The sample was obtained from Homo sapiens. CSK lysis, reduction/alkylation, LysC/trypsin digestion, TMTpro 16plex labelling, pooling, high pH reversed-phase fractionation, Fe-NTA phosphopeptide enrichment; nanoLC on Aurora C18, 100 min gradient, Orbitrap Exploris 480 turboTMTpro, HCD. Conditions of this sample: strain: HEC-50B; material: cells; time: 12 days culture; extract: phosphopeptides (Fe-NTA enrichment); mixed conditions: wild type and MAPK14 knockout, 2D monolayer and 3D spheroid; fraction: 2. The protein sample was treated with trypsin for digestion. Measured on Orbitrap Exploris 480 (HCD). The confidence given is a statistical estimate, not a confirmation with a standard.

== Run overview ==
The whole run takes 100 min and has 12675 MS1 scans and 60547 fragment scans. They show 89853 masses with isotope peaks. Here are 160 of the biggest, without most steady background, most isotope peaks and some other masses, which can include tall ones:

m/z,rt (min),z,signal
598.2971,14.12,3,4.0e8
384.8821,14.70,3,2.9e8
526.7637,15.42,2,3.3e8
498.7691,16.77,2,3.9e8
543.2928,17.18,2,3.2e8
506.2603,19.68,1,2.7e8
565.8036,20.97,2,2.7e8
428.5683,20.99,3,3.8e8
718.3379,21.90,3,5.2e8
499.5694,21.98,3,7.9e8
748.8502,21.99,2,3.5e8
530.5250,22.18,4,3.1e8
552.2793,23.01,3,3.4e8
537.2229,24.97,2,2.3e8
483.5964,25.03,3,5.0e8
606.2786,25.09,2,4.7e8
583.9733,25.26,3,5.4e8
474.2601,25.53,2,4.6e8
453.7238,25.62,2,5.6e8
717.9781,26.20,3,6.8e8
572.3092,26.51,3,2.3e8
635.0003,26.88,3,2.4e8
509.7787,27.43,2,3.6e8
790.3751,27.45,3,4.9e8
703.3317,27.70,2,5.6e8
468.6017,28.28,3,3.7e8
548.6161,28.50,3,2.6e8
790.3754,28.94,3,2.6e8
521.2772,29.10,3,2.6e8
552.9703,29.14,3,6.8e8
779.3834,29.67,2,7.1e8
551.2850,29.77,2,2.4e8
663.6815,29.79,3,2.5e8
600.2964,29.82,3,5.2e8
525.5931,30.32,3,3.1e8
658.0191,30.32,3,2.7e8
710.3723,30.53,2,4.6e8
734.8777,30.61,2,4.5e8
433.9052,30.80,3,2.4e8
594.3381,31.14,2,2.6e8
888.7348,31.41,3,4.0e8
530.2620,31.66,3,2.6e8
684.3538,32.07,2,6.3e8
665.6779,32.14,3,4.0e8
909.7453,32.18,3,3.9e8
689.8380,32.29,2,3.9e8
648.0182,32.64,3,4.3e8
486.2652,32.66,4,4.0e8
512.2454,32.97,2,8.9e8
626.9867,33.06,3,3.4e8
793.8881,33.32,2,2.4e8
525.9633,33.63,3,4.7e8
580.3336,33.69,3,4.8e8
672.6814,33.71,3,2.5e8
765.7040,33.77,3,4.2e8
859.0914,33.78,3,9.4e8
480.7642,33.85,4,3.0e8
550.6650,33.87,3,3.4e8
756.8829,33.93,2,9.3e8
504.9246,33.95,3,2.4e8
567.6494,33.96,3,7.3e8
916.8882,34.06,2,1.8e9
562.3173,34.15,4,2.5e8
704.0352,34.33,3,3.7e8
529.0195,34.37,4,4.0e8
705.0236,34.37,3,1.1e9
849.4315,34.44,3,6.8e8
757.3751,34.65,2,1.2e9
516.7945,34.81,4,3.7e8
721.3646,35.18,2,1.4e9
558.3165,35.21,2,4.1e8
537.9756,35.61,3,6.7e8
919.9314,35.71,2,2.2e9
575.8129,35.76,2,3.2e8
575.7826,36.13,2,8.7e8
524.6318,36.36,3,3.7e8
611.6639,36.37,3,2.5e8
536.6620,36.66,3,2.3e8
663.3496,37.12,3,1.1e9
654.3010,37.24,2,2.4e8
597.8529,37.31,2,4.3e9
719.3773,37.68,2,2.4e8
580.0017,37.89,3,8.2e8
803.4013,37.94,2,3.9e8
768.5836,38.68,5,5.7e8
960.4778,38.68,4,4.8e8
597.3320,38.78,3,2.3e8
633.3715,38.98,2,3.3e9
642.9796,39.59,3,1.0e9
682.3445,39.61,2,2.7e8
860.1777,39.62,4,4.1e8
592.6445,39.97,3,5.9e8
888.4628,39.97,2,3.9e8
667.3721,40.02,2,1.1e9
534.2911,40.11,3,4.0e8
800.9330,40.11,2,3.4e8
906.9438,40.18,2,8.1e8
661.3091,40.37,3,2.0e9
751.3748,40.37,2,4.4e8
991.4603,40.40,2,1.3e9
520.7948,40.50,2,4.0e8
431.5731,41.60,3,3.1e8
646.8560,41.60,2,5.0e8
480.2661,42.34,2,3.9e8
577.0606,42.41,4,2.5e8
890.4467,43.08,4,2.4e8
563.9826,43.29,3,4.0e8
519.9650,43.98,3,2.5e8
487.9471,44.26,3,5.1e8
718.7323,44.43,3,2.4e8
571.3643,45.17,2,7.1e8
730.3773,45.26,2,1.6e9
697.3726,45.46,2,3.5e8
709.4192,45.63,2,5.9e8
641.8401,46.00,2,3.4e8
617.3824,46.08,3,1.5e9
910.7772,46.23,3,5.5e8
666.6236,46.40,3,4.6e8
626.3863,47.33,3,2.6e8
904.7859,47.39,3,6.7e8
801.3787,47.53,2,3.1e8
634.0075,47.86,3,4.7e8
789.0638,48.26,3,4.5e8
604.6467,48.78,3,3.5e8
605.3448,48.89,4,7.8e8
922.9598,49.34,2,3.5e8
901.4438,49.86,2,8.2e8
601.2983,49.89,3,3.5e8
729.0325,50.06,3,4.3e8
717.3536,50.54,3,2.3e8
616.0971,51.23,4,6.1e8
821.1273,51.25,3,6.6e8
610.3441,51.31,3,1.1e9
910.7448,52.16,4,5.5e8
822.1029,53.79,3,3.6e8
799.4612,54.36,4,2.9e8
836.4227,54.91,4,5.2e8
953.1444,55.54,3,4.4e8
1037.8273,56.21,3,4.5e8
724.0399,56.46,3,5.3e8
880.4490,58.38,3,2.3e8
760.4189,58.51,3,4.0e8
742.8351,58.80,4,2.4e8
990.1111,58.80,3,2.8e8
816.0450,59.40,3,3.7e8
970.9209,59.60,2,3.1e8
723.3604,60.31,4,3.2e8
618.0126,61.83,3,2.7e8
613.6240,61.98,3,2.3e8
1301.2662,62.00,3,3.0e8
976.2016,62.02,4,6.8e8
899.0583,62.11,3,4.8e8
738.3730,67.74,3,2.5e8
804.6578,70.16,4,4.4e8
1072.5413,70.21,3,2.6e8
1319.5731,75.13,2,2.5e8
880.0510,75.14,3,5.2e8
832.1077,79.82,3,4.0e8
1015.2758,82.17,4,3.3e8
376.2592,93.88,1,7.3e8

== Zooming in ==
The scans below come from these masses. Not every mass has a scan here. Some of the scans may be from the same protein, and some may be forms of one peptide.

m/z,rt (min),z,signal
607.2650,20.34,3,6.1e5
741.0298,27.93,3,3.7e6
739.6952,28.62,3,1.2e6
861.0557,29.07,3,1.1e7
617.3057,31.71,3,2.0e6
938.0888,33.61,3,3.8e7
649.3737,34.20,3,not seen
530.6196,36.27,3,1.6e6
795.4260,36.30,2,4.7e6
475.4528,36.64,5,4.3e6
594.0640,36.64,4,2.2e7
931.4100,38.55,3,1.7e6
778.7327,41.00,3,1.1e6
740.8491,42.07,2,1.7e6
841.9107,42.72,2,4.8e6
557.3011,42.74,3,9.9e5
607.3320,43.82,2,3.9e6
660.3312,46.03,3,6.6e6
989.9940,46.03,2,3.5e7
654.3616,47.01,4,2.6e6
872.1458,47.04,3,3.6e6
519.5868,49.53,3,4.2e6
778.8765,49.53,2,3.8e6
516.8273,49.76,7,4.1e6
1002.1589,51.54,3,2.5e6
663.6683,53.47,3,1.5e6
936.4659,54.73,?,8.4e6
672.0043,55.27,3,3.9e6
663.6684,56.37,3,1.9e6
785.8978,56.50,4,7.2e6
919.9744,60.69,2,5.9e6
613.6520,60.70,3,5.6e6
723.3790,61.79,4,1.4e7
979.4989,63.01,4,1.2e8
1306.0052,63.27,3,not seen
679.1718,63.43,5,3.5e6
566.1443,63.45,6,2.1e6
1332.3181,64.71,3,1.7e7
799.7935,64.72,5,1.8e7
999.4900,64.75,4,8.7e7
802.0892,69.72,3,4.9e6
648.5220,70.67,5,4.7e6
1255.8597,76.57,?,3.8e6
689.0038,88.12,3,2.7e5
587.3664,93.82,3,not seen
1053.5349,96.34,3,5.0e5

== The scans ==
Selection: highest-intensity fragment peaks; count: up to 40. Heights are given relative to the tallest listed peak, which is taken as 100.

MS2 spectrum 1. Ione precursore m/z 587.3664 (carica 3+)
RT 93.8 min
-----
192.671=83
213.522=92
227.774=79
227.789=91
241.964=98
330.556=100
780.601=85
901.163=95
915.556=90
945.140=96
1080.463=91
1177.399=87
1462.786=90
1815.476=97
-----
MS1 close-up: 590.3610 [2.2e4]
Proposed sequence: no reliable match

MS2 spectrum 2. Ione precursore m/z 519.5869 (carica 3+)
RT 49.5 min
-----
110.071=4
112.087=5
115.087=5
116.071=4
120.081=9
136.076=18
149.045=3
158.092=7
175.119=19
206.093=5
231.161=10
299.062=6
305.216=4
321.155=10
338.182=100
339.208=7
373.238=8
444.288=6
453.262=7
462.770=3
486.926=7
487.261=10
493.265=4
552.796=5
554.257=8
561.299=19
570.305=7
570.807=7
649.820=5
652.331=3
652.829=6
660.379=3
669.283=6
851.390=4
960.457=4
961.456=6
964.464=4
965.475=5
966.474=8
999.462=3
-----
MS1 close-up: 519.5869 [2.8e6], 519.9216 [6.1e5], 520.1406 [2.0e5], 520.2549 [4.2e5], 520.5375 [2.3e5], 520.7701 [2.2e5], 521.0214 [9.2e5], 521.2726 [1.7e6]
Proposed sequence: (tmtpro)-RFS(ph)LDTDYR
Confidence in the match: 99%
Next best: n/a
Annotated peaks:
- y_2+, 338.182
- y_1+, 175.119
- b_7-H3PO4++, 561.299
- imm(Y), 136.076
- b_1++, 231.161
- y_2-NH3+, 321.155
- precursor-H3PO4+++ M+1, 487.261
- imm(F), 120.081
- y_4+, 554.257
- b_3-H3PO4++, 339.208
- y_1-NH3+, 158.092
- precursor-H3PO4+++, 486.926
- b_5-H3PO4++, 453.262
- y_5+, 669.283
- imm(R-NH3), 112.087
- whole tag, 305.216
- y_7-H3PO4+, 851.390

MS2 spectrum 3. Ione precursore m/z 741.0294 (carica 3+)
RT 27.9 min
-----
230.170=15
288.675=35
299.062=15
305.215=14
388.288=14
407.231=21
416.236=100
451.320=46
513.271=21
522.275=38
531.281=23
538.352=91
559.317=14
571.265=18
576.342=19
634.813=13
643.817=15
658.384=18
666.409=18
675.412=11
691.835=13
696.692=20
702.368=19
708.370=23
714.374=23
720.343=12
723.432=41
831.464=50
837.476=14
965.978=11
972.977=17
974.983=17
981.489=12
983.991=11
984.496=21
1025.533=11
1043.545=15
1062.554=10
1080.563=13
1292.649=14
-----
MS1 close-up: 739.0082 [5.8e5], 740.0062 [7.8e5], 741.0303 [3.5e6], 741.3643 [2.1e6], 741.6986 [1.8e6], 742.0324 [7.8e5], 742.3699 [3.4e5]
Proposed sequence: (tmtpro)-RDVSS(ph)PDENNGQSK(tmtpro)
Confidence in the match: 95%
Next best: n/a
Annotated peaks:
- b_5-H3PO4++, 416.236
- y_2+, 538.352
- b_5-H3PO4+, 831.464
- y_1+, 451.320
- y_4+, 723.432
- b_7-H3PO4++, 522.275
- b_2++, 288.675
- precursor-H3PO4+++, 708.370
- b_2+, 576.342
- b_3-NH3+, 658.384
- b_7++, 571.265
- y_3+, 666.409
- b_9-H3PO4++, 643.817
- b_7-H3PO4+, 1043.545
- y_5+, 837.476
- whole tag, 305.215
- b_2-NH3+, 559.317
- y_9+, 1292.649
- y_7+, 1080.563
- b_3+, 675.412
- y_7-H2O+, 1062.554

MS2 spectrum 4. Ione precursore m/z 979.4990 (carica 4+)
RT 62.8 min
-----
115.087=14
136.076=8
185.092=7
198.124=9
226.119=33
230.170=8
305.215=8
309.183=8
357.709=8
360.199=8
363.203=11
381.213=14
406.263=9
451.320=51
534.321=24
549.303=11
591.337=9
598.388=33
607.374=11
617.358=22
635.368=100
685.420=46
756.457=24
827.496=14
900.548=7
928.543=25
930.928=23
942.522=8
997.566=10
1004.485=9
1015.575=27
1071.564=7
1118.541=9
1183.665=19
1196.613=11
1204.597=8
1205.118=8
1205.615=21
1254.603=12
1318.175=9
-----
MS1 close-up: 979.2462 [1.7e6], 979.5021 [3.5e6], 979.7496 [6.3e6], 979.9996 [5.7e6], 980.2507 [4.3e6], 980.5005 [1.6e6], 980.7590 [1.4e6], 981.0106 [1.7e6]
Proposed sequence: (tmtpro)-TQTPPVSPAPQPTEERLPSS(ph)PVYEDAASFK(tmtpro)
Confidence in the match: 65%
Next best: (tmtpro)-TQTPPVSPAPQPTEERLPS(ph)SPVYEDAASFK(tmtpro), probability 15%; (tmtpro)-TQTPPVSPAPQPT(ph)EERLPSSPVYEDAASFK(tmtpro), probability 5%
Annotated peaks, taking the likeliest candidate:
- b_3+, 635.368
- y_1+, 451.320
- y_3+, 685.420
- y_2+, 598.388
- internal PQ, 226.119
- b_7+, 1015.575
- b_6+, 928.543
- b_2+, 534.321
- y_4+, 756.457
- b_3-H2O+, 617.358
- y_19-H3PO4++ M+1, 1205.615
- b_9+, 1183.665
- internal PPVS, 381.213
- y_5+, 827.496
- a_3+, 607.374
- internal PPVSPA, 549.303
- b_7-H2O+, 997.566
- b_1+, 406.263
- internal PQ-CO, 198.124
- y_19-H3PO4++, 1205.118
- imm(Y), 136.076
- y_6+, 942.522
- whole tag, 305.215
- a_6+, 900.548
- internal SP, 185.092
- y_7+, 1071.564

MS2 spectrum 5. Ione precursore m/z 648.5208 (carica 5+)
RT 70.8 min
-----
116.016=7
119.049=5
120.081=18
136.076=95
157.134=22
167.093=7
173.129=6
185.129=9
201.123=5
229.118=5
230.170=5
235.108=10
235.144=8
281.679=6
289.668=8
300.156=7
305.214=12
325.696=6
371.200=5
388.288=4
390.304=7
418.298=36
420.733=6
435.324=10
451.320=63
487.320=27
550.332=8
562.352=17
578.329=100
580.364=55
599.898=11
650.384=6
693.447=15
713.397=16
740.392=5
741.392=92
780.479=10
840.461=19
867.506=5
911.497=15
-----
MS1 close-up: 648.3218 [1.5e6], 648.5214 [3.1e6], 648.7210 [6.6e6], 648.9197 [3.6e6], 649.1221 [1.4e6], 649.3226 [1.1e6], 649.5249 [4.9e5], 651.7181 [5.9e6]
Proposed sequence: (tmtpro)-LC(cam)YVALDFEQEMATAAS(ph)SSSLEK(tmtpro)
Confidence in the match: 40%
Next best: (tmtpro)-LC(cam)YVALDFEQEMATAASS(ph)SSLEK(tmtpro), probability 30%; (tmtpro)-LC(cam)YVALDFEQEMAT(ph)AASSSSLEK(tmtpro), probability 15%
Annotated peaks, taking the likeliest candidate:
- b_2+, 578.329
- imm(Y), 136.076
- b_3+, 741.392
- y_1+, 451.320
- y_2+, 580.364
- b_1+, 418.298
- internal AL-CO, 157.134
- b_4+, 840.461
- imm(F), 120.081
- y_2-H2O+, 562.352
- a_3+, 713.397
- b_5+, 911.497
- y_3+, 693.447
- whole tag, 305.214
- y_4+, 780.479
- internal AL, 185.129
- a_2+, 550.332
- internal ALD, 300.156
- a_1+, 390.304
- internal SL-CO, 173.129
- y_2-H2O++, 281.679
- internal LD, 229.118
- internal SL, 201.123
- y_5+, 867.506

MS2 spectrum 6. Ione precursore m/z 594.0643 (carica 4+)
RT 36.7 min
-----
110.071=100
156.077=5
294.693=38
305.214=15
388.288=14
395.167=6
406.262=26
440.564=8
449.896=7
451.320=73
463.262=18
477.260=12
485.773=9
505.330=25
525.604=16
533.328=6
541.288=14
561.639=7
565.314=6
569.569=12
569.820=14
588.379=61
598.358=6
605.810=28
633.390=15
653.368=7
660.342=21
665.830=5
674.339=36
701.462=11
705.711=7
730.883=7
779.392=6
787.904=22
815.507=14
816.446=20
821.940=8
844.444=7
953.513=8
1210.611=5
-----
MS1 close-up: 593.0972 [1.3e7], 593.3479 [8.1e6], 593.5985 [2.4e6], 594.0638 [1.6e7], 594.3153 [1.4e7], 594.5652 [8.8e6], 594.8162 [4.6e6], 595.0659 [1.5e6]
Proposed sequence: (tmtpro)-TVQGS(ph)GHQEHINIHK(tmtpro)
Confidence in the match: 99%
Next best: n/a
Annotated peaks:
- imm(H), 110.071
- y_1+, 451.320
- y_2+, 588.379
- y_2++, 294.693
- b_10-H3PO4++, 674.339
- b_9-H3PO4++, 605.810
- b_1+, 406.262
- b_2+, 505.330
- b_12-H3PO4++, 787.904
- b_6-H3PO4+, 816.446
- b_3+, 633.390
- whole tag, 305.214
- y_4+, 815.507
- b_8-H3PO4++, 541.288
- precursor-H3PO4++++ M+1, 569.820
- b_7-H3PO4++, 477.260
- precursor-H3PO4++++, 569.569
- y_3+, 701.462
- y_12-H3PO4++, 821.940
- b_7-H3PO4+, 953.513
- b_13-H3PO4++, 844.444
- b_11-H3PO4++, 730.883
- y_8-NH3++, 653.368
- y_6++, 533.328
- internal HQE, 395.167
- b_9-H3PO4+, 1210.611

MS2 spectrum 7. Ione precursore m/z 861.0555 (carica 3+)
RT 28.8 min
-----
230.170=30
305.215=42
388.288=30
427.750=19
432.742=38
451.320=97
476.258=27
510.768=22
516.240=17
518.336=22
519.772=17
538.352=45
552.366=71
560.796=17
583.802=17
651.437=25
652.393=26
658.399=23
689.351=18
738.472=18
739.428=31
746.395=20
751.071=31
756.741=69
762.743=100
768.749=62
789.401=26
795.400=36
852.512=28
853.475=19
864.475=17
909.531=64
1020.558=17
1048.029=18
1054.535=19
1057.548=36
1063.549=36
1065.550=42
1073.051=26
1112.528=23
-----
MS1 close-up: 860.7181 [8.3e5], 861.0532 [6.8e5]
Proposed sequence: no reliable match

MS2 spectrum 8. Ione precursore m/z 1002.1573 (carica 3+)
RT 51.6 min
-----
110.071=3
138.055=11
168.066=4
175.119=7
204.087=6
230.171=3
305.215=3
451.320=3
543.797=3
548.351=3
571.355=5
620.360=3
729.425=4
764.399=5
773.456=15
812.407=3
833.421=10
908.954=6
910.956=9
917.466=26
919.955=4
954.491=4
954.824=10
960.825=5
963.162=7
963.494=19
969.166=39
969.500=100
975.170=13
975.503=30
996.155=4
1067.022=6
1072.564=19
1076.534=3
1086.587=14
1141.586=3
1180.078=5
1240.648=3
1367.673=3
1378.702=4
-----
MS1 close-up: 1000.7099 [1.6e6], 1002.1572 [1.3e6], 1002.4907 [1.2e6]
Proposed sequence: (tmtpro)-SRPTPQDYEMRVS(ph)PSDTTPLVSR picked at isotope +1
Confidence in the match: 90%
Next best: n/a
Annotated peaks:
- precursor-H3PO4+++ M+1, 969.500
- precursor-H3PO4+++, 969.166
- y_9+, 975.503
- b_13-H3PO4++, 917.466
- y_10+, 1072.564
- y_7+, 773.456
- b_7+, 1086.587
- b_11++, 833.421
- y_1+, 175.119
- b_16-H3PO4++, 1067.022
- y_14-H3PO4++, 764.399
- y_5+, 571.355
- b_9+, 1378.702
- b_4-NH3+, 729.425
- precursor-NH3+++, 996.155
- whole tag, 305.215
- y_11-H3PO4+, 1141.586
- b_7++, 543.797
- b_2+, 548.351
- y_12-H3PO4+, 1240.648

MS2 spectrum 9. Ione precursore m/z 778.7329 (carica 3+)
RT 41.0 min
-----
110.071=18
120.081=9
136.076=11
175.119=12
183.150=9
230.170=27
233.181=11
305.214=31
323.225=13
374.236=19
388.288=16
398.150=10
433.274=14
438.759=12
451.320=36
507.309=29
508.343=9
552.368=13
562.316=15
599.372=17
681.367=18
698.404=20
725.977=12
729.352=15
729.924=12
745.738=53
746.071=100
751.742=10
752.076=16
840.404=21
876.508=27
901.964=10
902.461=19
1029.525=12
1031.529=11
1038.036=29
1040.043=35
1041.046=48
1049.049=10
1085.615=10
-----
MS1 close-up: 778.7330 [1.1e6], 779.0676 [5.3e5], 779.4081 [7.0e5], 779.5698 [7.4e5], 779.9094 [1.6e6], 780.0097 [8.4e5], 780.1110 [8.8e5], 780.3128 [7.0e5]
Proposed sequence: (tmtpro)-QEYDES(ph)GPSIVHRK(tmtpro) picked at isotope +1
Confidence in the match: 70%
Next best: n/a
Annotated peaks:
- precursor-H3PO4+++ M+1, 746.071
- precursor-H3PO4+++, 745.738
- y_1+, 451.320
- whole tag, 305.214
- b_4+, 840.404
- y_10-H3PO4++, 698.404
- y_13-H3PO4++ M+1, 902.461
- imm(H), 110.071
- y_8++, 599.372
- b_2+, 562.316
- b_1+, 433.274
- imm(Y), 136.076
- y_13-H3PO4++, 901.964

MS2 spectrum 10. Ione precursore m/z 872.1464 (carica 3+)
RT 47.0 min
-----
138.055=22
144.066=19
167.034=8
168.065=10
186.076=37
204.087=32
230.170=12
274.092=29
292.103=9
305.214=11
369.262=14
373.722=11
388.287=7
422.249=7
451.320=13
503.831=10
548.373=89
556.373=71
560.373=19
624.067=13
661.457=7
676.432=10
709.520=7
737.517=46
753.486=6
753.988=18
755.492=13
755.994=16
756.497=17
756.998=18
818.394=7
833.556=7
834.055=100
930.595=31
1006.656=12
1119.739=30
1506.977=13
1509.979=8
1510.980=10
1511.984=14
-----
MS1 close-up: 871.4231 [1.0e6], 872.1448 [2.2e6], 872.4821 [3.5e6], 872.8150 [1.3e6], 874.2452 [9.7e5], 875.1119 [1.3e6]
Proposed sequence: (tmtpro)-K(tmtpro)PT(O-HexNAc1Hex1NeuAc2)AIPK(tmtpro)
Confidence in the match: 90%
Next best: n/a
Annotated peaks:
- Y0++, 834.055
- y_2+, 548.373
- Y0+++, 556.373
- b_1+, 737.517
- HexNAc-H2O, 186.076
- HexNAc, 204.087
- y_6+, 930.595
- b_5+, 1119.739
- NeuAc-H2O, 274.092
- HexNAc fragment, 138.055
- b_5++, 560.373
- HexNAc fragment, 144.066
- b_1++, 369.262
- Y1+++, 624.067
- y_1+, 451.320
- b_4+, 1006.656
- whole tag, 305.214
- HexNAc-2H2O, 168.065
- b_4++, 503.831
- NeuAc, 292.103
- y_3+, 661.457
- a_1+, 709.520

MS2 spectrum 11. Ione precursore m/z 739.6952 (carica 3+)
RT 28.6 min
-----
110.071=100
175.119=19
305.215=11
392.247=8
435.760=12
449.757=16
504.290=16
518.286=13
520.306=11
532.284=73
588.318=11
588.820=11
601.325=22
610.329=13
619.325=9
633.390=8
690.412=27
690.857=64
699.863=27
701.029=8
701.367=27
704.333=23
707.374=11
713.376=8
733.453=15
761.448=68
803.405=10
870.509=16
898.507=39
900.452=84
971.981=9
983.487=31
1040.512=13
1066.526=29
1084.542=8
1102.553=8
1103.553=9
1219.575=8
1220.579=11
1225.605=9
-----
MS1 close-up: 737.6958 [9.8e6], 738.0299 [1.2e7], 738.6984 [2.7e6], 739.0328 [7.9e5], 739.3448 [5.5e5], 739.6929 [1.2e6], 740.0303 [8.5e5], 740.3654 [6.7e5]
Proposed sequence: (tmtpro)-SQLGAHHTT(ph)PVGDGAAGTR
Confidence in the match: 98%
Next best: n/a
Annotated peaks:
- imm(H), 110.071
- y_10+, 900.452
- y_6+, 532.284
- b_5+, 761.448
- b_6+, 898.507
- y_11-H3PO4+, 983.487
- b_4+, 690.412
- y_8+, 704.333
- y_1+, 175.119
- a_6+, 870.509
- b_6++, 449.757
- a_5+, 733.453
- b_9-H3PO4++, 610.329
- b_7++, 518.286
- whole tag, 305.215
- b_2+, 520.306
- y_9+, 803.405
- b_3+, 633.390
- b_1+, 392.247
- y_12-H3PO4+, 1084.542

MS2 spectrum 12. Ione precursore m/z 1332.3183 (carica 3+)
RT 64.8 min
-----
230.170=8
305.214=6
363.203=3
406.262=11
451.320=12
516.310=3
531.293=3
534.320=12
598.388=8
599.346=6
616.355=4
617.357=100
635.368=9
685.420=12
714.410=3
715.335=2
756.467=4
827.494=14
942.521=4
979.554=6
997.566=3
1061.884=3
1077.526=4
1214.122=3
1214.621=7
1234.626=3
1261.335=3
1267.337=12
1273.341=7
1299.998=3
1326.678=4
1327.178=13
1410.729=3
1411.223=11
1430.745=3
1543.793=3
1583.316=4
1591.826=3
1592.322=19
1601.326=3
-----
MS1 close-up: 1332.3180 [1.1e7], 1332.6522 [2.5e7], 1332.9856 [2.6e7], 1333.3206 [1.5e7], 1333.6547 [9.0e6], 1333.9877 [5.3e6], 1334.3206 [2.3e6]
Proposed sequence: (tmtpro)-TQT(ph)PPVS(ph)PAPQPTEERLPSSPVYEDAASFK(tmtpro)
Confidence in the match: 98%
Next best: n/a
Annotated peaks:
- b_3-H3PO4+, 617.357
- y_5+, 827.494
- y_21++ M+1, 1327.178
- b_2+, 534.320
- y_1+, 451.320
- y_3+, 685.420
- b_1+, 406.262
- y_2+, 598.388
- y_19++ M+1, 1214.621
- whole tag, 305.214
- y_21++, 1326.678
- b_7-H3PO4+, 1077.526
- y_6+, 942.521
- b_2-H2O+, 516.310
- y_27-H3PO4++, 1591.826
- y_19++, 1214.122
- y_8+, 1234.626
- y_23++, 1410.729
- b_4-H3PO4+, 714.410
- y_10+, 1430.745
- b_3+, 715.335

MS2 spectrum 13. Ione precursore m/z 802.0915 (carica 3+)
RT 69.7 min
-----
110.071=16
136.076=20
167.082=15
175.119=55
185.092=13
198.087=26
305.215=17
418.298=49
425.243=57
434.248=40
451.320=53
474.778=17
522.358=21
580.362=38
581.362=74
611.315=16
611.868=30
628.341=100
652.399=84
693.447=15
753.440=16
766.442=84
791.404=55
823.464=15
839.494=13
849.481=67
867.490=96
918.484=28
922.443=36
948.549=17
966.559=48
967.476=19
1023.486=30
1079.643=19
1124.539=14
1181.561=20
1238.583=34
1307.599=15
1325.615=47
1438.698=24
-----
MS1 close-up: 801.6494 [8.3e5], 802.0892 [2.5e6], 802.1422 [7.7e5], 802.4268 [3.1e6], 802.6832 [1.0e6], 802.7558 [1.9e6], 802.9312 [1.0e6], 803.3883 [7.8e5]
Proposed sequence: (tmtpro)-LYANTVLSGGTTMYPGIADR
Confidence in the match: 99%
Next best: n/a
Annotated peaks:
- y_6+, 628.341
- b_5+, 867.490
- b_4+, 766.442
- b_3+, 652.399
- b_2+, 581.362
- b_5-H2O+, 849.481
- y_1+, 175.119
- y_7+, 791.404
- b_1+, 418.298
- b_6+, 966.559
- y_13+, 1325.615
- y_8+, 922.443
- y_12+, 1238.583
- y_9+, 1023.486
- y_14+, 1438.698
- y_11+, 1181.561
- imm(Y), 136.076
- b_7+, 1079.643
- whole tag, 305.215
- b_6-H2O+, 948.549
- y_6-NH3+, 611.315
- y_13-H2O+, 1307.599
- y_10+, 1124.539
- a_5+, 839.494

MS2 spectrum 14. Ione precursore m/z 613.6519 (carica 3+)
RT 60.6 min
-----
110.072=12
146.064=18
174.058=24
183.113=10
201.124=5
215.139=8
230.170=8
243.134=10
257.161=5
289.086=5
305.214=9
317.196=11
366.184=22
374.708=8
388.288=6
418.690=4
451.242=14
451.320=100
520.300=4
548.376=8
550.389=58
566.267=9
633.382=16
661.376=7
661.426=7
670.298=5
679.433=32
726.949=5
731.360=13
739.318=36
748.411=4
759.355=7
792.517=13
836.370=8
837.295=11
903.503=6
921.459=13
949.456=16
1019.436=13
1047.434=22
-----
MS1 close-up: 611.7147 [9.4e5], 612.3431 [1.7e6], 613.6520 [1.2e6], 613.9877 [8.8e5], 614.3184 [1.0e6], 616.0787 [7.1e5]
Proposed sequence: (ac)-MDPQRS(ph)PLLEVK(tmtpro)
Confidence in the match: 99%
Next best: n/a
Annotated peaks:
- y_1+, 451.320
- y_2+, 550.389
- b_6-H3PO4+, 739.318
- y_3+, 679.433
- b_1+, 174.058
- b_8+, 1047.434
- a_1+, 146.064
- b_8-H3PO4+, 949.456
- y_4+, 792.517
- a_8+, 1019.436
- b_6+, 837.295
- internal LE, 243.134
- whole tag, 305.214
- internal LE-CO, 215.139
- b_7-H3PO4+, 836.370
- internal PQRS(ph)PL, 759.355
- y_3-H2O+, 661.426
- b_5+, 670.298
- b_2+, 289.086
- y_10-H3PO4++, 726.949
- b_7-H3PO4++, 418.690

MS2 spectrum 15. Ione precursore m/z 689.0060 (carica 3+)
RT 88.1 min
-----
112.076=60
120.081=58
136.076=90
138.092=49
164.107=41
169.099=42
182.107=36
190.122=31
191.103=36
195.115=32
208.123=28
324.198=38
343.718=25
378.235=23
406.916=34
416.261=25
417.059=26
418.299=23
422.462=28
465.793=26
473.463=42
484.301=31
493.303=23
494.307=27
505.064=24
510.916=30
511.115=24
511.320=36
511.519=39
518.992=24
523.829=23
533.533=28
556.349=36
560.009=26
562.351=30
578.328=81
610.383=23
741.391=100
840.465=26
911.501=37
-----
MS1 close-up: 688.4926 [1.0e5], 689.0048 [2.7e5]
Proposed sequence: (tmtpro)-LC(cam)YVALDFEQEMATA
Confidence in the match: 70%
Next best: n/a
Annotated peaks:
- b_3+, 741.391
- imm(Y), 136.076
- b_2+, 578.328
- imm(F), 120.081
- b_5+, 911.501
- y_2+, 191.103
- b_4+, 840.465
- b_1+, 418.299

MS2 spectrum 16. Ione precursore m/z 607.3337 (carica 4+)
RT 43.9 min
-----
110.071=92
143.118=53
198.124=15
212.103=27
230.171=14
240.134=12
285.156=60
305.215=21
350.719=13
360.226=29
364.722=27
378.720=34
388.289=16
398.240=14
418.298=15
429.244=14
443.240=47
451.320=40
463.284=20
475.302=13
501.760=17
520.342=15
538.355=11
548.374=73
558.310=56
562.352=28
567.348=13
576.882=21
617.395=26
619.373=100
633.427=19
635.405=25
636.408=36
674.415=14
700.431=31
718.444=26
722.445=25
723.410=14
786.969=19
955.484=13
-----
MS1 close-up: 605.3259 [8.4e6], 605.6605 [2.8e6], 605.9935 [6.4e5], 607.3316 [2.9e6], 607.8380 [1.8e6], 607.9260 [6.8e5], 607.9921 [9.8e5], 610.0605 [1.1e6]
Proposed sequence: (tmtpro)-SAVGHEYQSK(tmtpro)LS(ph)K(tmtpro)
Confidence in the match: 80%
Next best: (tmtpro)-SAVGHEYQS(ph)K(tmtpro)LSK(tmtpro), probability 10%
Annotated peaks, taking the likeliest candidate:
- b_4+, 619.373
- imm(H), 110.071
- b_6++, 443.240
- y_1+, 451.320
- b_5++, 378.720
- b_3+, 562.352
- y_7-H3PO4++, 722.445
- y_5-H3PO4++, 576.882
- whole tag, 305.215
- b_2+, 463.284
- y_3-H3PO4+, 633.427
- y_8-H3PO4++, 786.969
- y_2-H3PO4+, 520.342

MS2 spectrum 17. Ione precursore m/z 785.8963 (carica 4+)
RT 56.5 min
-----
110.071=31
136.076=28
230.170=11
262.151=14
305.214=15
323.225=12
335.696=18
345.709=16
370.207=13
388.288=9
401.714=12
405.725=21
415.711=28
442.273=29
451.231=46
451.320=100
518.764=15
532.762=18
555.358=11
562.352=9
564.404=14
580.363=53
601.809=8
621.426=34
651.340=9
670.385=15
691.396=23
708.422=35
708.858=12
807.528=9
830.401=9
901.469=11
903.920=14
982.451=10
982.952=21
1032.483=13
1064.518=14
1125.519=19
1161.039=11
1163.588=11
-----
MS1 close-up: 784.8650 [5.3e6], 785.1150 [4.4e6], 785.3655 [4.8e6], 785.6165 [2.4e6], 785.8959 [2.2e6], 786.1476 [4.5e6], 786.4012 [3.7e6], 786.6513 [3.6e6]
Proposed sequence: (tmtpro)-HIDC(cam)AYVYQNEHEVGEAIQEK(tmtpro)
Confidence in the match: 99%
Next best: n/a
Annotated peaks:
- y_1+, 451.320
- y_2+, 580.363
- b_5++, 451.231
- y_3+, 708.422
- imm(H), 110.071
- b_1+, 442.273
- b_4++, 415.711
- imm(Y), 136.076
- y_3-NH3+, 691.396
- b_13++ M+1, 982.952
- b_3++, 335.696
- b_6++, 532.762
- y_3-H2O++, 345.709
- whole tag, 305.214
- b_3+, 670.385
- b_6+, 1064.518
- b_7+, 1163.588
- b_2+, 555.358
- b_13++, 982.451
- y_2-H2O+, 562.352

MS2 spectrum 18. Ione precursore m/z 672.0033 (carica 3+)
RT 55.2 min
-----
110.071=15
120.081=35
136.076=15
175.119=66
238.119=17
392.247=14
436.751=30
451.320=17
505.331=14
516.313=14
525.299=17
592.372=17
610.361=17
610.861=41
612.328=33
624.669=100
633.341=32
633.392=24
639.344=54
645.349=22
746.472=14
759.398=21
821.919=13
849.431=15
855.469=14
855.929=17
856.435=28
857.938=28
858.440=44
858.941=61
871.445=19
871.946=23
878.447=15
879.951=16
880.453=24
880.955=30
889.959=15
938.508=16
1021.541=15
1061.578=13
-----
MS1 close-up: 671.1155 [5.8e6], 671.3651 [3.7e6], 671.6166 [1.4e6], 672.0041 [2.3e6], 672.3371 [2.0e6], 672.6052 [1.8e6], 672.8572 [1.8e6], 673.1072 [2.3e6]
Proposed sequence: (tmtpro)-GYSFT(ph)TTAEREIVR
Confidence in the match: 35%
Next best: (tmtpro)-GYSFTTT(ph)AEREIVR, probability 30%; (tmtpro)-GYSFTT(ph)TAEREIVR, probability 30%
Annotated peaks, taking the likeliest candidate:
- y_1+, 175.119
- precursor-H3PO4+++, 639.344
- imm(F), 120.081
- b_3+, 612.328
- y_7++, 436.751
- b_4+, 759.398
- b_2+, 525.299
- imm(Y), 136.076
- y_4+, 516.313
- y_7-NH3+, 855.469
- b_12-H3PO4++, 821.919

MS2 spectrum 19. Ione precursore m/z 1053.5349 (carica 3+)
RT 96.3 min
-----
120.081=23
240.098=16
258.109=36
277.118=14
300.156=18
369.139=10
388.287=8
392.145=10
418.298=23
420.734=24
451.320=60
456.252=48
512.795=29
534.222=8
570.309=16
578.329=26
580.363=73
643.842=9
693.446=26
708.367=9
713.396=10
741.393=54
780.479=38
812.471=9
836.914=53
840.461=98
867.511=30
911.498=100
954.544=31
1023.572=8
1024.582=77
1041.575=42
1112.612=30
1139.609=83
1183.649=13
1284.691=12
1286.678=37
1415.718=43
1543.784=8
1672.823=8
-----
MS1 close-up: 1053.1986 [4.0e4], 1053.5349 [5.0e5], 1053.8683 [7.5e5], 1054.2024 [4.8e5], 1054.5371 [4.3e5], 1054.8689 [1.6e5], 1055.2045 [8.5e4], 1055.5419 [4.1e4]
Proposed sequence: (tmtpro)-LC(cam)YVALDFEQEMATAASSSSLEK(tmtpro)
Confidence in the match: 99%
Next best: n/a
Annotated peaks:
- b_5+, 911.498
- b_4+, 840.461
- b_7+, 1139.609
- b_6+, 1024.582
- y_2+, 580.363
- y_1+, 451.320
- b_3+, 741.393
- b_9+, 1415.718
- y_7+, 1041.575
- y_4+, 780.479
- b_8+, 1286.678
- internal EQ, 258.109
- y_6+, 954.544
- y_5+, 867.511
- y_8+, 1112.612
- b_2+, 578.329
- y_3+, 693.446
- b_1+, 418.298
- imm(F), 120.081
- internal ALD, 300.156
- internal EQ-H2O, 240.098
- internal FE, 277.118
- y_9+, 1183.649
- y_10+, 1284.691
- a_3+, 713.396
- internal DFE, 392.145
- a_4+, 812.471
- internal FEQE, 534.222
- y_7-H2O+, 1023.572
- b_10+, 1543.784
- b_11+, 1672.823

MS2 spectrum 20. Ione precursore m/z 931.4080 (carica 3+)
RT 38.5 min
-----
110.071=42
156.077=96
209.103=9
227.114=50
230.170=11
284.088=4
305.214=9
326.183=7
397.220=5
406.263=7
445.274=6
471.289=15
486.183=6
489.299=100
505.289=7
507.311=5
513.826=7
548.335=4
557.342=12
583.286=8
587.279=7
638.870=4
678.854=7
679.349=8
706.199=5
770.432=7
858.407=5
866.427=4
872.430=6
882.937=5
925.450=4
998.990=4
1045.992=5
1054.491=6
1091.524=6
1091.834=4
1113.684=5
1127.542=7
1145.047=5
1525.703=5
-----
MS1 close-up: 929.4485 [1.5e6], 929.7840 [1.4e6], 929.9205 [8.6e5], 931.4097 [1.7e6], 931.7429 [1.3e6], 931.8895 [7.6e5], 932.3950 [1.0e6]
Proposed sequence: (tmtpro)-TT(ph)PPPGRPPAPSS(ph)EEEDGEAVAH
Confidence in the match: 45%
Next best: (tmtpro)-TT(ph)PPPGRPPAPS(ph)SEEEDGEAVAH, probability 40%
Annotated peaks, taking the likeliest candidate:
- b_2-H3PO4+, 489.299
- y_1+, 156.077
- y_2+, 227.114
- imm(H), 110.071
- whole tag, 305.214
- y_2-H2O+, 209.103
- y_6+, 583.286
- b_10++ M+1, 679.349
- b_1+, 406.263
- internal PPPGR, 505.289
- b_10++, 678.854
- b_2+, 587.279
- y_3+, 326.183
- y_21-H3PO4++, 1054.491
- y_4+, 397.220

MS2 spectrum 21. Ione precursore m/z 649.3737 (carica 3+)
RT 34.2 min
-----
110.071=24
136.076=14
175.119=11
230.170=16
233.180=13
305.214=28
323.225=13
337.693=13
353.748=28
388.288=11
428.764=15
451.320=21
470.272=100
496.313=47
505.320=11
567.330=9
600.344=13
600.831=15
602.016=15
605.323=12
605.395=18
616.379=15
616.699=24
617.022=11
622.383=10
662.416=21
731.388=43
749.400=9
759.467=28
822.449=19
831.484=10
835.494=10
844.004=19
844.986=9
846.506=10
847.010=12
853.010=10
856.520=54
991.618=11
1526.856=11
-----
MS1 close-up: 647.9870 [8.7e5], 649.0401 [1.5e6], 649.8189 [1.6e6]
Proposed sequence: (tmtpro)-GK(tmtpro)QS(ph)PPGPGK(tmtpro) picked at isotope +1
Confidence in the match: 99%
Next best: n/a
Annotated peaks:
- y_6+, 856.520
- b_4-H3PO4++, 496.313
- y_5+, 759.467
- whole tag, 305.214
- y_1+, 451.320
- y_4+, 662.416
- y_3+, 605.395
- precursor-H3PO4+++, 616.379
- y_6++, 428.764
- b_4-H3PO4+, 991.618

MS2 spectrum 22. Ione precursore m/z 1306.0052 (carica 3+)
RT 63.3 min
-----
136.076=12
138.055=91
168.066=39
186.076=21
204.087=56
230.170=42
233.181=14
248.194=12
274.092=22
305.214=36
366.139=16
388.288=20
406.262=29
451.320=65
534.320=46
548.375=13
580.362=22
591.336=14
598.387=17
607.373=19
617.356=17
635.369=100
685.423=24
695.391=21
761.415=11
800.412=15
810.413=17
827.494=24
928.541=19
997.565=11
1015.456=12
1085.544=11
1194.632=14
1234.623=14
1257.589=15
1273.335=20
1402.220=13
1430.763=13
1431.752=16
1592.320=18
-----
Proposed sequence: (tmtpro)-TQTPPVS(ph)PAPQPTEERLPSSPVYEDAASFK(tmtpro) picked at isotope +1
Confidence in the match: 75%
Next best: (tmtpro)-TQTPPVSPAPQPTEERLPSS(ph)PVYEDAASFK(tmtpro) picked at isotope +1, probability 10%
Annotated peaks, taking the likeliest candidate:
- b_3+, 635.369
- y_1+, 451.320
- b_2+, 534.320
- whole tag, 305.214
- b_1+, 406.262
- y_5+, 827.494
- y_3+, 685.423
- b_6+, 928.541
- a_3+, 607.373
- y_2+, 598.387
- b_3-H2O+, 617.356
- y_8+, 1234.623
- y_23-NH3++, 1402.220
- imm(Y), 136.076
- b_7-H3PO4+, 997.565

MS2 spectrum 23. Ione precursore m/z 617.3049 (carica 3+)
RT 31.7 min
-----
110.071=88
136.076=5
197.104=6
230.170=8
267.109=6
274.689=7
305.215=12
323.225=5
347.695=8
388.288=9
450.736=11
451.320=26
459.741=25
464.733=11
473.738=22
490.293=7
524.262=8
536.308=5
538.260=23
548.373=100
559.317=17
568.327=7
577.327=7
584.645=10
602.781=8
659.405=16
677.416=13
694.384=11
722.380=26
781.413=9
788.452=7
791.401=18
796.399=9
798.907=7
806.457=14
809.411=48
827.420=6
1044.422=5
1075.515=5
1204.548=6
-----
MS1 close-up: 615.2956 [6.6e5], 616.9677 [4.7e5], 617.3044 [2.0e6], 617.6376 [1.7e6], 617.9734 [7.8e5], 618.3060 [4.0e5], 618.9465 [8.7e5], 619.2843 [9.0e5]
Proposed sequence: (tmtpro)-GQSYS(ph)HEEPK(tmtpro)
Confidence in the match: 75%
Next best: (tmtpro)-GQS(ph)YSHEEPK(tmtpro), probability 25%
Annotated peaks, taking the likeliest candidate:
- y_2+, 548.373
- imm(H), 110.071
- b_5-H3PO4+, 809.411
- b_4-H2O+, 722.380
- y_1+, 451.320
- b_7-H3PO4++, 538.260
- b_6-H3PO4++, 473.738
- b_3-H2O+, 559.317
- y_3-H2O+, 659.405
- y_4+, 806.457
- y_3+, 677.416
- whole tag, 305.215
- precursor-H3PO4+++, 584.645
- b_8-H3PO4++, 602.781
- b_2+, 490.293
- b_3+, 577.327
- y_4-H2O+, 788.452
- y_2++, 274.689
- b_8-H3PO4+, 1204.548
- internal HE, 267.109
- imm(Y), 136.076
- b_7-H3PO4+, 1075.515

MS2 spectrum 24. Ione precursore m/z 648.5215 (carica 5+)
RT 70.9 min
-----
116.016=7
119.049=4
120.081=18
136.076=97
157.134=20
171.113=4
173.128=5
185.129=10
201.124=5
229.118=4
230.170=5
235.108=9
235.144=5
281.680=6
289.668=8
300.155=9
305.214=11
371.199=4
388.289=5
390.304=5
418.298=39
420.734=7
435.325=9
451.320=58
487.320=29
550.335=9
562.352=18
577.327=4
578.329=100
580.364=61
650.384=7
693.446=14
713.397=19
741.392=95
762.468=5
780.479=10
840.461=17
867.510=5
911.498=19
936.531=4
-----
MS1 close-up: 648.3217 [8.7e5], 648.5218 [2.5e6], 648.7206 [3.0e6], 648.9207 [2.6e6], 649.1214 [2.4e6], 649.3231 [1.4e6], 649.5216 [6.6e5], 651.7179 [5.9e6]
Proposed sequence: (tmtpro)-LC(cam)YVALDFEQEMATAASS(ph)SSLEK(tmtpro)
Confidence in the match: 40%
Next best: (tmtpro)-LC(cam)YVALDFEQEMATAAS(ph)SSSLEK(tmtpro), probability 30%; (tmtpro)-LC(cam)YVALDFEQEMAT(ph)AASSSSLEK(tmtpro), probability 10%
Annotated peaks, taking the likeliest candidate:
- b_2+, 578.329
- imm(Y), 136.076
- b_3+, 741.392
- y_2+, 580.364
- y_1+, 451.320
- b_1+, 418.298
- internal AL-CO, 157.134
- b_5+, 911.498
- a_3+, 713.397
- y_2-H2O+, 562.352
- imm(F), 120.081
- b_4+, 840.461
- y_3+, 693.446
- whole tag, 305.214
- y_4+, 780.479
- internal AL, 185.129
- internal ALD, 300.155
- a_2+, 550.335
- y_2-H2O++, 281.680
- internal SL-CO, 173.128
- a_1+, 390.304
- y_5+, 867.510
- internal SL, 201.124
- y_4-H2O+, 762.468
- internal LD, 229.118
- internal VA, 171.113
- y_6-H3PO4+, 936.531

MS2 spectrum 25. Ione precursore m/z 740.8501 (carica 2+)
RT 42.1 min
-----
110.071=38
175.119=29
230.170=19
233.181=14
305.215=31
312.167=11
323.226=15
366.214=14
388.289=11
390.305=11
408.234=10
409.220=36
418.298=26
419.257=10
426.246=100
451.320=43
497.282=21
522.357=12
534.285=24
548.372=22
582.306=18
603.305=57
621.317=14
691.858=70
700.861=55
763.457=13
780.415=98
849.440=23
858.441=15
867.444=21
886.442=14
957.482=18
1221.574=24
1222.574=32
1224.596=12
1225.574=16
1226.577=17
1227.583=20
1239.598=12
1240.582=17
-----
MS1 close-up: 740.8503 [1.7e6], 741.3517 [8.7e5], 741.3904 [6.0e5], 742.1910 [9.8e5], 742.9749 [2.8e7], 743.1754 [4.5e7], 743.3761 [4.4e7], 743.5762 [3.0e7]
Proposed sequence: (tmtpro)-NDS(ph)PWAPPGR
Confidence in the match: 99%
Next best: n/a
Annotated peaks:
- y_4+, 426.246
- y_7+, 780.415
- precursor-H3PO4++, 691.858
- b_3-H3PO4+, 603.305
- y_4-NH3+, 409.220
- whole tag, 305.215
- y_1+, 175.119
- b_2+, 534.285
- y_8-H3PO4+, 849.440
- y_5+, 497.282
- b_6-H3PO4+, 957.482
- b_5-H3PO4+, 886.442
- y_3-NH3+, 312.167
- b_1+, 419.257
- y_4-H2O+, 408.234

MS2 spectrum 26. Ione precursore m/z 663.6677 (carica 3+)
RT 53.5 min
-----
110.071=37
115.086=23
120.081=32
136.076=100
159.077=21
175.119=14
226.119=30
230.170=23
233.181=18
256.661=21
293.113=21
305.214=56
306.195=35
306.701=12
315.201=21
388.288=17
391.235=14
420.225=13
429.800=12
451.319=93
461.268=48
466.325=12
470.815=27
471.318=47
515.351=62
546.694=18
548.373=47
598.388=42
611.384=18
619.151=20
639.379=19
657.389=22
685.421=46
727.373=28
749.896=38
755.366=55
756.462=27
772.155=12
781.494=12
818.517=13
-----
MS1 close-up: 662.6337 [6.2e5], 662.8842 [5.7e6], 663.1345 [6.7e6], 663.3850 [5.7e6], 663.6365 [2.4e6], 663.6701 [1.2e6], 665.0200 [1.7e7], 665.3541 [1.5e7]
Compared with scan 12, this peptide measures about 2005.95 Da lighter. Recurring here: that scan's y_1+, y_2+ and y_3+.
Proposed sequence: (tmtpro)-SS(ph)PVYEDAASFK(tmtpro)
Confidence in the match: 95%
Next best: (tmtpro)-S(ph)SPVYEDAASFK(tmtpro), probability 5%
Annotated peaks, taking the likeliest candidate:
- imm(Y), 136.076
- y_1+, 451.319
- whole tag, 305.214
- b_4+, 755.366
- b_2-H3PO4+, 461.268
- y_3+, 685.421
- y_2+, 598.388
- imm(F), 120.081
- a_4+, 727.373
- y_4+, 756.462
- b_4-H3PO4+, 657.389

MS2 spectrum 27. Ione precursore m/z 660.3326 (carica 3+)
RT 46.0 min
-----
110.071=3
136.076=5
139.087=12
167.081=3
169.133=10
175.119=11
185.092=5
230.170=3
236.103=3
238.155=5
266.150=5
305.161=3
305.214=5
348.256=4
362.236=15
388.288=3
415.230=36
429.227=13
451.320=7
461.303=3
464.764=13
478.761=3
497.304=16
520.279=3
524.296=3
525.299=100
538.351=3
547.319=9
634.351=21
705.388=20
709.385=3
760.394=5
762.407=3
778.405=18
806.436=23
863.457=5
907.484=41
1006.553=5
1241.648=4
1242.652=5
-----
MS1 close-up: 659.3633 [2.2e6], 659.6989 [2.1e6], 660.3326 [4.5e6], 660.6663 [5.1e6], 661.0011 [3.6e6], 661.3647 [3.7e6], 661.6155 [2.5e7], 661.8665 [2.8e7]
Proposed sequence: (tmtpro)-GYPSS(ph)PVTTASGTTLR
Confidence in the match: 98%
Next best: n/a
Annotated peaks:
- b_2+, 525.299
- y_9+, 907.484
- y_8+, 806.436
- y_6+, 634.351
- y_7+, 705.388
- b_5-H3PO4+, 778.405
- a_2+, 497.304
- b_1+, 362.236
- y_1+, 175.119
- y_5+, 547.319
- imm(Y), 136.076
- y_10+, 1006.553
- internal PS, 185.092
- whole tag, 305.214
- y_15-H3PO4++, 760.394
- internal PS-H2O, 167.081
- b_4+, 709.385

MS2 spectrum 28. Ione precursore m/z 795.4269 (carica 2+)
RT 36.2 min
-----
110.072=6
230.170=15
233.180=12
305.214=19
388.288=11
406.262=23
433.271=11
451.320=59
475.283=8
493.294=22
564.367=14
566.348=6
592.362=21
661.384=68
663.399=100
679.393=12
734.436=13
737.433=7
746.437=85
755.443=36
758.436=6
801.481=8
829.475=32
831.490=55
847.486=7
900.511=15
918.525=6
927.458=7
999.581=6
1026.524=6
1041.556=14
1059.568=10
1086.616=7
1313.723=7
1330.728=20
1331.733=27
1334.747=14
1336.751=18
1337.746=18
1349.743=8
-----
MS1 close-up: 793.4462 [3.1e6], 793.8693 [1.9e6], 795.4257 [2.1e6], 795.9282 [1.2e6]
Proposed sequence: (tmtpro)-TSVS(ph)PAPDK(tmtpro)
Confidence in the match: 99%
Next best: n/a
Annotated peaks:
- y_3+, 663.399
- precursor-H3PO4++, 746.437
- b_4-H3PO4+, 661.384
- y_1+, 451.320
- y_5+, 831.490
- b_6-H3PO4+, 829.475
- b_1+, 406.262
- b_2+, 493.294
- b_3+, 592.362
- whole tag, 305.214
- y_6-H3PO4+, 900.511
- a_3+, 564.367
- b_8-H3PO4+, 1041.556
- y_4+, 734.436
- b_2-H2O+, 475.283
- y_8-H3PO4+, 1086.616
- b_6+, 927.458
- y_2+, 566.348
- y_7-H3PO4+, 999.581
- b_5-H3PO4+, 758.436

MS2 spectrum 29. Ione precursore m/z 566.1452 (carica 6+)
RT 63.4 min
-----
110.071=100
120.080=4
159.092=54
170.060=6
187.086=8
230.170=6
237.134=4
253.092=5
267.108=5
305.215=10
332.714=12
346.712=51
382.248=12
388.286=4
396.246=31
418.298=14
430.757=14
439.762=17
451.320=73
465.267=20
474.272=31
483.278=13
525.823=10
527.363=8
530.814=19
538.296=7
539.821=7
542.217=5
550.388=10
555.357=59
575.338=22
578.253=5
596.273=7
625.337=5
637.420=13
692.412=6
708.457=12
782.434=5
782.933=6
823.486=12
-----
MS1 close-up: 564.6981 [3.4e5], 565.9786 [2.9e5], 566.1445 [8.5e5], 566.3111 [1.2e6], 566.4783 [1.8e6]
Proposed sequence: (tmtpro)-LHHVSSLAWLDEHTLVTTSHDASVK(tmtpro)
Confidence in the match: 99%
Next best: n/a
Annotated peaks:
- imm(H), 110.071
- y_1+, 451.320
- b_2+, 555.357
- imm(W), 159.092
- b_3++, 346.712
- b_4++, 396.246
- b_6-H2O++, 474.272
- b_8++, 575.338
- b_7-H2O++, 530.814
- b_5++, 439.762
- b_1+, 418.298
- b_5-H2O++, 430.757
- b_6++, 483.278
- y_3+, 637.420
- y_5+, 823.486
- y_4+, 708.457
- whole tag, 305.215
- y_2+, 550.388
- a_2+, 527.363
- b_7++, 539.821
- b_3+, 692.412
- b_11++ M+1, 782.933
- internal EH, 267.108
- internal HD, 253.092
- b_11++, 782.434
- y_9++, 625.337
- internal HV, 237.134

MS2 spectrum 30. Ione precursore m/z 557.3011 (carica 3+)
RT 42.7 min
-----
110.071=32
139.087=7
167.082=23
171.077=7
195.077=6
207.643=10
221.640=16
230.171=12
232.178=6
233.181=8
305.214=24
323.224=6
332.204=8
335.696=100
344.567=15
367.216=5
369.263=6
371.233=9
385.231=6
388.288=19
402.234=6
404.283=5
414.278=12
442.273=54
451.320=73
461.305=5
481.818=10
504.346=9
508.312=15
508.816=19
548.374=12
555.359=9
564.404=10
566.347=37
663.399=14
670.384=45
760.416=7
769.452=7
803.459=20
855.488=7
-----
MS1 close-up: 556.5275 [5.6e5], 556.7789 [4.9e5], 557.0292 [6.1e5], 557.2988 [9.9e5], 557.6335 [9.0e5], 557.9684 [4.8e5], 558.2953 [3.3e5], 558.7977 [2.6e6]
Proposed sequence: (tmtpro)-HLDVAS(ph)PDK(tmtpro)
Confidence in the match: 99%
Next best: n/a
Annotated peaks:
- b_3++, 335.696
- y_1+, 451.320
- b_1+, 442.273
- b_3+, 670.384
- y_2+, 566.347
- imm(H), 110.071
- whole tag, 305.214
- y_5-H3PO4+, 803.459
- b_1++, 221.640
- y_3+, 663.399
- a_1+, 414.278
- b_2+, 555.359
- y_3++, 332.204
- b_4+, 769.452
- b_4++, 385.231
- y_5-H3PO4++, 402.234

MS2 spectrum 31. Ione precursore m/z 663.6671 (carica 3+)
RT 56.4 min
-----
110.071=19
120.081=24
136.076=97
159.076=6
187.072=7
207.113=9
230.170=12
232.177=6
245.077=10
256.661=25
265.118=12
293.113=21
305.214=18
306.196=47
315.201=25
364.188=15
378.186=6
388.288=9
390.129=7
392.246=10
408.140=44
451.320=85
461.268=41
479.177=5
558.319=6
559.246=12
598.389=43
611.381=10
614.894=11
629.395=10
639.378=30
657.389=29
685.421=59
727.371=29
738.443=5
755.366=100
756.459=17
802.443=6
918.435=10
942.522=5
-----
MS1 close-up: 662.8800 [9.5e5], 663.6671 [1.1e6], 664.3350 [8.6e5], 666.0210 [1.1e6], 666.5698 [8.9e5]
The same precursor as scan 26, but 3 min later. The peaks in common include that scan's b_4+, y_1+, y_2+, y_3+ and y_4+.
Proposed sequence: (tmtpro)-SS(ph)PVYEDAASFK(tmtpro)
Confidence in the match: 98%
Next best: n/a
Annotated peaks:
- b_4+, 755.366
- imm(Y), 136.076
- y_1+, 451.320
- y_3+, 685.421
- internal YED, 408.140
- y_2+, 598.389
- b_2-H3PO4+, 461.268
- b_4-H3PO4+, 657.389
- a_4+, 727.371
- imm(F), 120.081
- internal YE, 293.113
- whole tag, 305.214
- y_4+, 756.459
- internal YE-CO, 265.118
- b_2+, 559.246
- b_5+, 918.435
- internal ED, 245.077
- b_1+, 392.246
- internal DA, 187.072
- internal YED-H2O, 390.129
- internal AS, 159.076
- b_3-H3PO4+, 558.319
- y_6+, 942.522
- y_4-H2O+, 738.443
- internal YEDA, 479.177

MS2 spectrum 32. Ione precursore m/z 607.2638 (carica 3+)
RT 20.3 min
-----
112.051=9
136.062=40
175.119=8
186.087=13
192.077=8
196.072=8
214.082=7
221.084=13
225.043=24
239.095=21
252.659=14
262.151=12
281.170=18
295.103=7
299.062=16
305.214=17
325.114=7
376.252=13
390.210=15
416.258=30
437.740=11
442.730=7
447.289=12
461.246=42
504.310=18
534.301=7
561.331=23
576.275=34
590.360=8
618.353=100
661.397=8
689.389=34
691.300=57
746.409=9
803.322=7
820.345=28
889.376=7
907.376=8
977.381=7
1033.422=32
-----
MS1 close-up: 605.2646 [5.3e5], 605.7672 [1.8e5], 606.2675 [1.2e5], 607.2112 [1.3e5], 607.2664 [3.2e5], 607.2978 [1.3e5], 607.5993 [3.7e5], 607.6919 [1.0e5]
Proposed sequence: (tmtpro)-AAGGGAGS(ph)SEDDAQSR
Confidence in the match: 85%
Next best: (tmtpro)-AAGGGAGSS(ph)EDDAQSR, probability 15%
Annotated peaks, taking the likeliest candidate:
- b_5+, 618.353
- y_6+, 691.300
- y_4+, 461.246
- b_6+, 689.389
- y_5+, 576.275
- y_10-H3PO4+, 1033.422
- y_7+, 820.345
- b_4+, 561.331
- b_3+, 504.310
- whole tag, 305.214
- y_3+, 390.210
- b_1+, 376.252
- internal AGG, 186.087
- y_2+, 262.151
- b_2+, 447.289
- b_7+, 746.409
- a_5+, 590.360
- y_1+, 175.119
- y_8+, 907.376
- a_6+, 661.397
- y_7-NH3+, 803.322

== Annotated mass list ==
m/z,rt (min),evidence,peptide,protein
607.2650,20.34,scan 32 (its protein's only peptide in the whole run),(tmtpro)-AAGGGAGS(ph)SEDDAQSR (site uncertain),GOLPH3 (rests on one peptide)
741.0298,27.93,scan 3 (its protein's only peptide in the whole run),(tmtpro)-RDVSS(ph)PDENNGQSK(tmtpro),ZBTB14 (rests on one peptide)
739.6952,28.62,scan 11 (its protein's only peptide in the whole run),(tmtpro)-SQLGAHHTT(ph)PVGDGAAGTR,TMEM41B (rests on one peptide)
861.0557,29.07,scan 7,unknown,-
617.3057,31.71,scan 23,(tmtpro)-GQSYS(ph)HEEPK(tmtpro) (site uncertain),ZC3H12C
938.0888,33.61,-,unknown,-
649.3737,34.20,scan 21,(tmtpro)-GK(tmtpro)QS(ph)PPGPGK(tmtpro) picked at isotope +1,ZNF217
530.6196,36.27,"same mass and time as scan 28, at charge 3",(tmtpro)-TSVS(ph)PAPDK(tmtpro),ZNF217
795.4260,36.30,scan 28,(tmtpro)-TSVS(ph)PAPDK(tmtpro),ZNF217
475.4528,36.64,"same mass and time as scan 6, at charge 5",(tmtpro)-TVQGS(ph)GHQEHINIHK(tmtpro),CTTN
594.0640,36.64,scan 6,(tmtpro)-TVQGS(ph)GHQEHINIHK(tmtpro),CTTN
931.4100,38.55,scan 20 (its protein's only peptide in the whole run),(tmtpro)-TT(ph)PPPGRPPAPSS(ph)EEEDGEAVAH (site uncertain),LRATD2 (rests on one peptide)
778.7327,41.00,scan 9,(tmtpro)-QEYDES(ph)GPSIVHRK(tmtpro) picked at isotope +1 (uncertain),"ACTG1 (or a close relative), if the peptide is right"
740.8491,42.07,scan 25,(tmtpro)-NDS(ph)PWAPPGR,ZNF217
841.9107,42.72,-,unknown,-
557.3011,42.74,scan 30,(tmtpro)-HLDVAS(ph)PDK(tmtpro),L3MBTL2
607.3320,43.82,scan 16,(tmtpro)-SAVGHEYQSK(tmtpro)LS(ph)K(tmtpro) (site uncertain),CTTN
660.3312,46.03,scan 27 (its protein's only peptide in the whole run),(tmtpro)-GYPSS(ph)PVTTASGTTLR,CHD8 (rests on one peptide)
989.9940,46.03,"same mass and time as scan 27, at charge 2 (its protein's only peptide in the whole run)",(tmtpro)-GYPSS(ph)PVTTASGTTLR,CHD8 (rests on one peptide)
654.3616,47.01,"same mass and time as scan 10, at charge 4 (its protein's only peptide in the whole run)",(tmtpro)-K(tmtpro)PT(O-HexNAc1Hex1NeuAc2)AIPK(tmtpro),CD99 (rests on one peptide)
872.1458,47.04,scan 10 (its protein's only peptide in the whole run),(tmtpro)-K(tmtpro)PT(O-HexNAc1Hex1NeuAc2)AIPK(tmtpro),CD99 (rests on one peptide)
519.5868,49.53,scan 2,(tmtpro)-RFS(ph)LDTDYR,ZC3H12C
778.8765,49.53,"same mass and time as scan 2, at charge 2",(tmtpro)-RFS(ph)LDTDYR,ZC3H12C
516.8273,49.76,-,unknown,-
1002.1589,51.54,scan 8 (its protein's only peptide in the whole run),(tmtpro)-SRPTPQDYEMRVS(ph)PSDTTPLVSR picked at isotope +1,CHD8 (rests on one peptide)
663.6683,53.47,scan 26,(tmtpro)-SS(ph)PVYEDAASFK(tmtpro) (site uncertain),CTTN
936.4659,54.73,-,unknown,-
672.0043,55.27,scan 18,(tmtpro)-GYSFT(ph)TTAEREIVR (site uncertain),ACTG1 (or a close relative)
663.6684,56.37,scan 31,(tmtpro)-SS(ph)PVYEDAASFK(tmtpro),CTTN
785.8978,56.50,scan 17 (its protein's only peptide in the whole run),(tmtpro)-HIDC(cam)AYVYQNEHEVGEAIQEK(tmtpro),AKR1B10 (rests on one peptide)
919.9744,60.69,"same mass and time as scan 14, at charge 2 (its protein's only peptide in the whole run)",(ac)-MDPQRS(ph)PLLEVK(tmtpro),KIFC1 (rests on one peptide)
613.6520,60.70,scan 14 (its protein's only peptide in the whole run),(ac)-MDPQRS(ph)PLLEVK(tmtpro),KIFC1 (rests on one peptide)
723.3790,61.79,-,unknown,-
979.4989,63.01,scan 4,(tmtpro)-TQTPPVSPAPQPTEERLPSS(ph)PVYEDAASFK(tmtpro) (site uncertain),CTTN
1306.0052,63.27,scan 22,(tmtpro)-TQTPPVS(ph)PAPQPTEERLPSSPVYEDAASFK(tmtpro) picked at isotope +1 (site uncertain),CTTN
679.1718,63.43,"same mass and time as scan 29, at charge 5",(tmtpro)-LHHVSSLAWLDEHTLVTTSHDASVK(tmtpro),WDR1
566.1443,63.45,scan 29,(tmtpro)-LHHVSSLAWLDEHTLVTTSHDASVK(tmtpro),WDR1
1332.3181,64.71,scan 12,(tmtpro)-TQT(ph)PPVS(ph)PAPQPTEERLPSSPVYEDAASFK(tmtpro),CTTN
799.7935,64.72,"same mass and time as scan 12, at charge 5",(tmtpro)-TQT(ph)PPVS(ph)PAPQPTEERLPSSPVYEDAASFK(tmtpro),CTTN
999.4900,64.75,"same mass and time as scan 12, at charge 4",(tmtpro)-TQT(ph)PPVS(ph)PAPQPTEERLPSSPVYEDAASFK(tmtpro),CTTN
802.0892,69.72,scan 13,(tmtpro)-LYANTVLSGGTTMYPGIADR,ACTG1 (or a close relative)
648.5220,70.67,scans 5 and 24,(tmtpro)-LC(cam)YVALDFEQEMATAASS(ph)SSLEK(tmtpro) (site uncertain),ACTG1 (or a close relative)
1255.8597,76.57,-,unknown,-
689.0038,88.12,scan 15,(tmtpro)-LC(cam)YVALDFEQEMATA (uncertain),"ACTG1 (or a close relative), if the peptide is right"
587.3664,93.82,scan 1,unknown,-
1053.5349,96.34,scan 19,(tmtpro)-LC(cam)YVALDFEQEMATAASSSSLEK(tmtpro),ACTG1 (or a close relative)

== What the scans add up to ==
- Scans 2 and 23: 2 peptides of Probable ribonuclease ZC3H12C (ZC3H12C, Q9C0D7). These scans cover residues 610-618 and 687-696 of its 883 residues.
- Scans 4, 6, 12, 16, 22, 26 and 31: 4 peptides of Src substrate cortactin (CTTN, Q14247). These scans cover residues 43-57, 98-110 and 399-428 of its 550 residues.
- Scans 5, 13, 18, 19 and 24: 3 peptides of Actin, cytoplasmic 2 (ACTG1, P63261). These scans cover residues 197-210, 216-238 and 293-312 of its 375 residues. Each could also come from a close relative. Scans 9 and 15 may belong here too.
- Scans 8 and 27: 2 peptides of Chromodomain-helicase-DNA-binding protein 8 (CHD8, Q9HCK8). These scans cover residues 2034-2056 and 2515-2530 of its 2581 residues.
- Scans 21, 25 and 28: 3 peptides of Zinc finger protein 217 (ZNF217, O75362). These scans cover residues 792-801, 845-853 and 888-897 of its 1048 residues.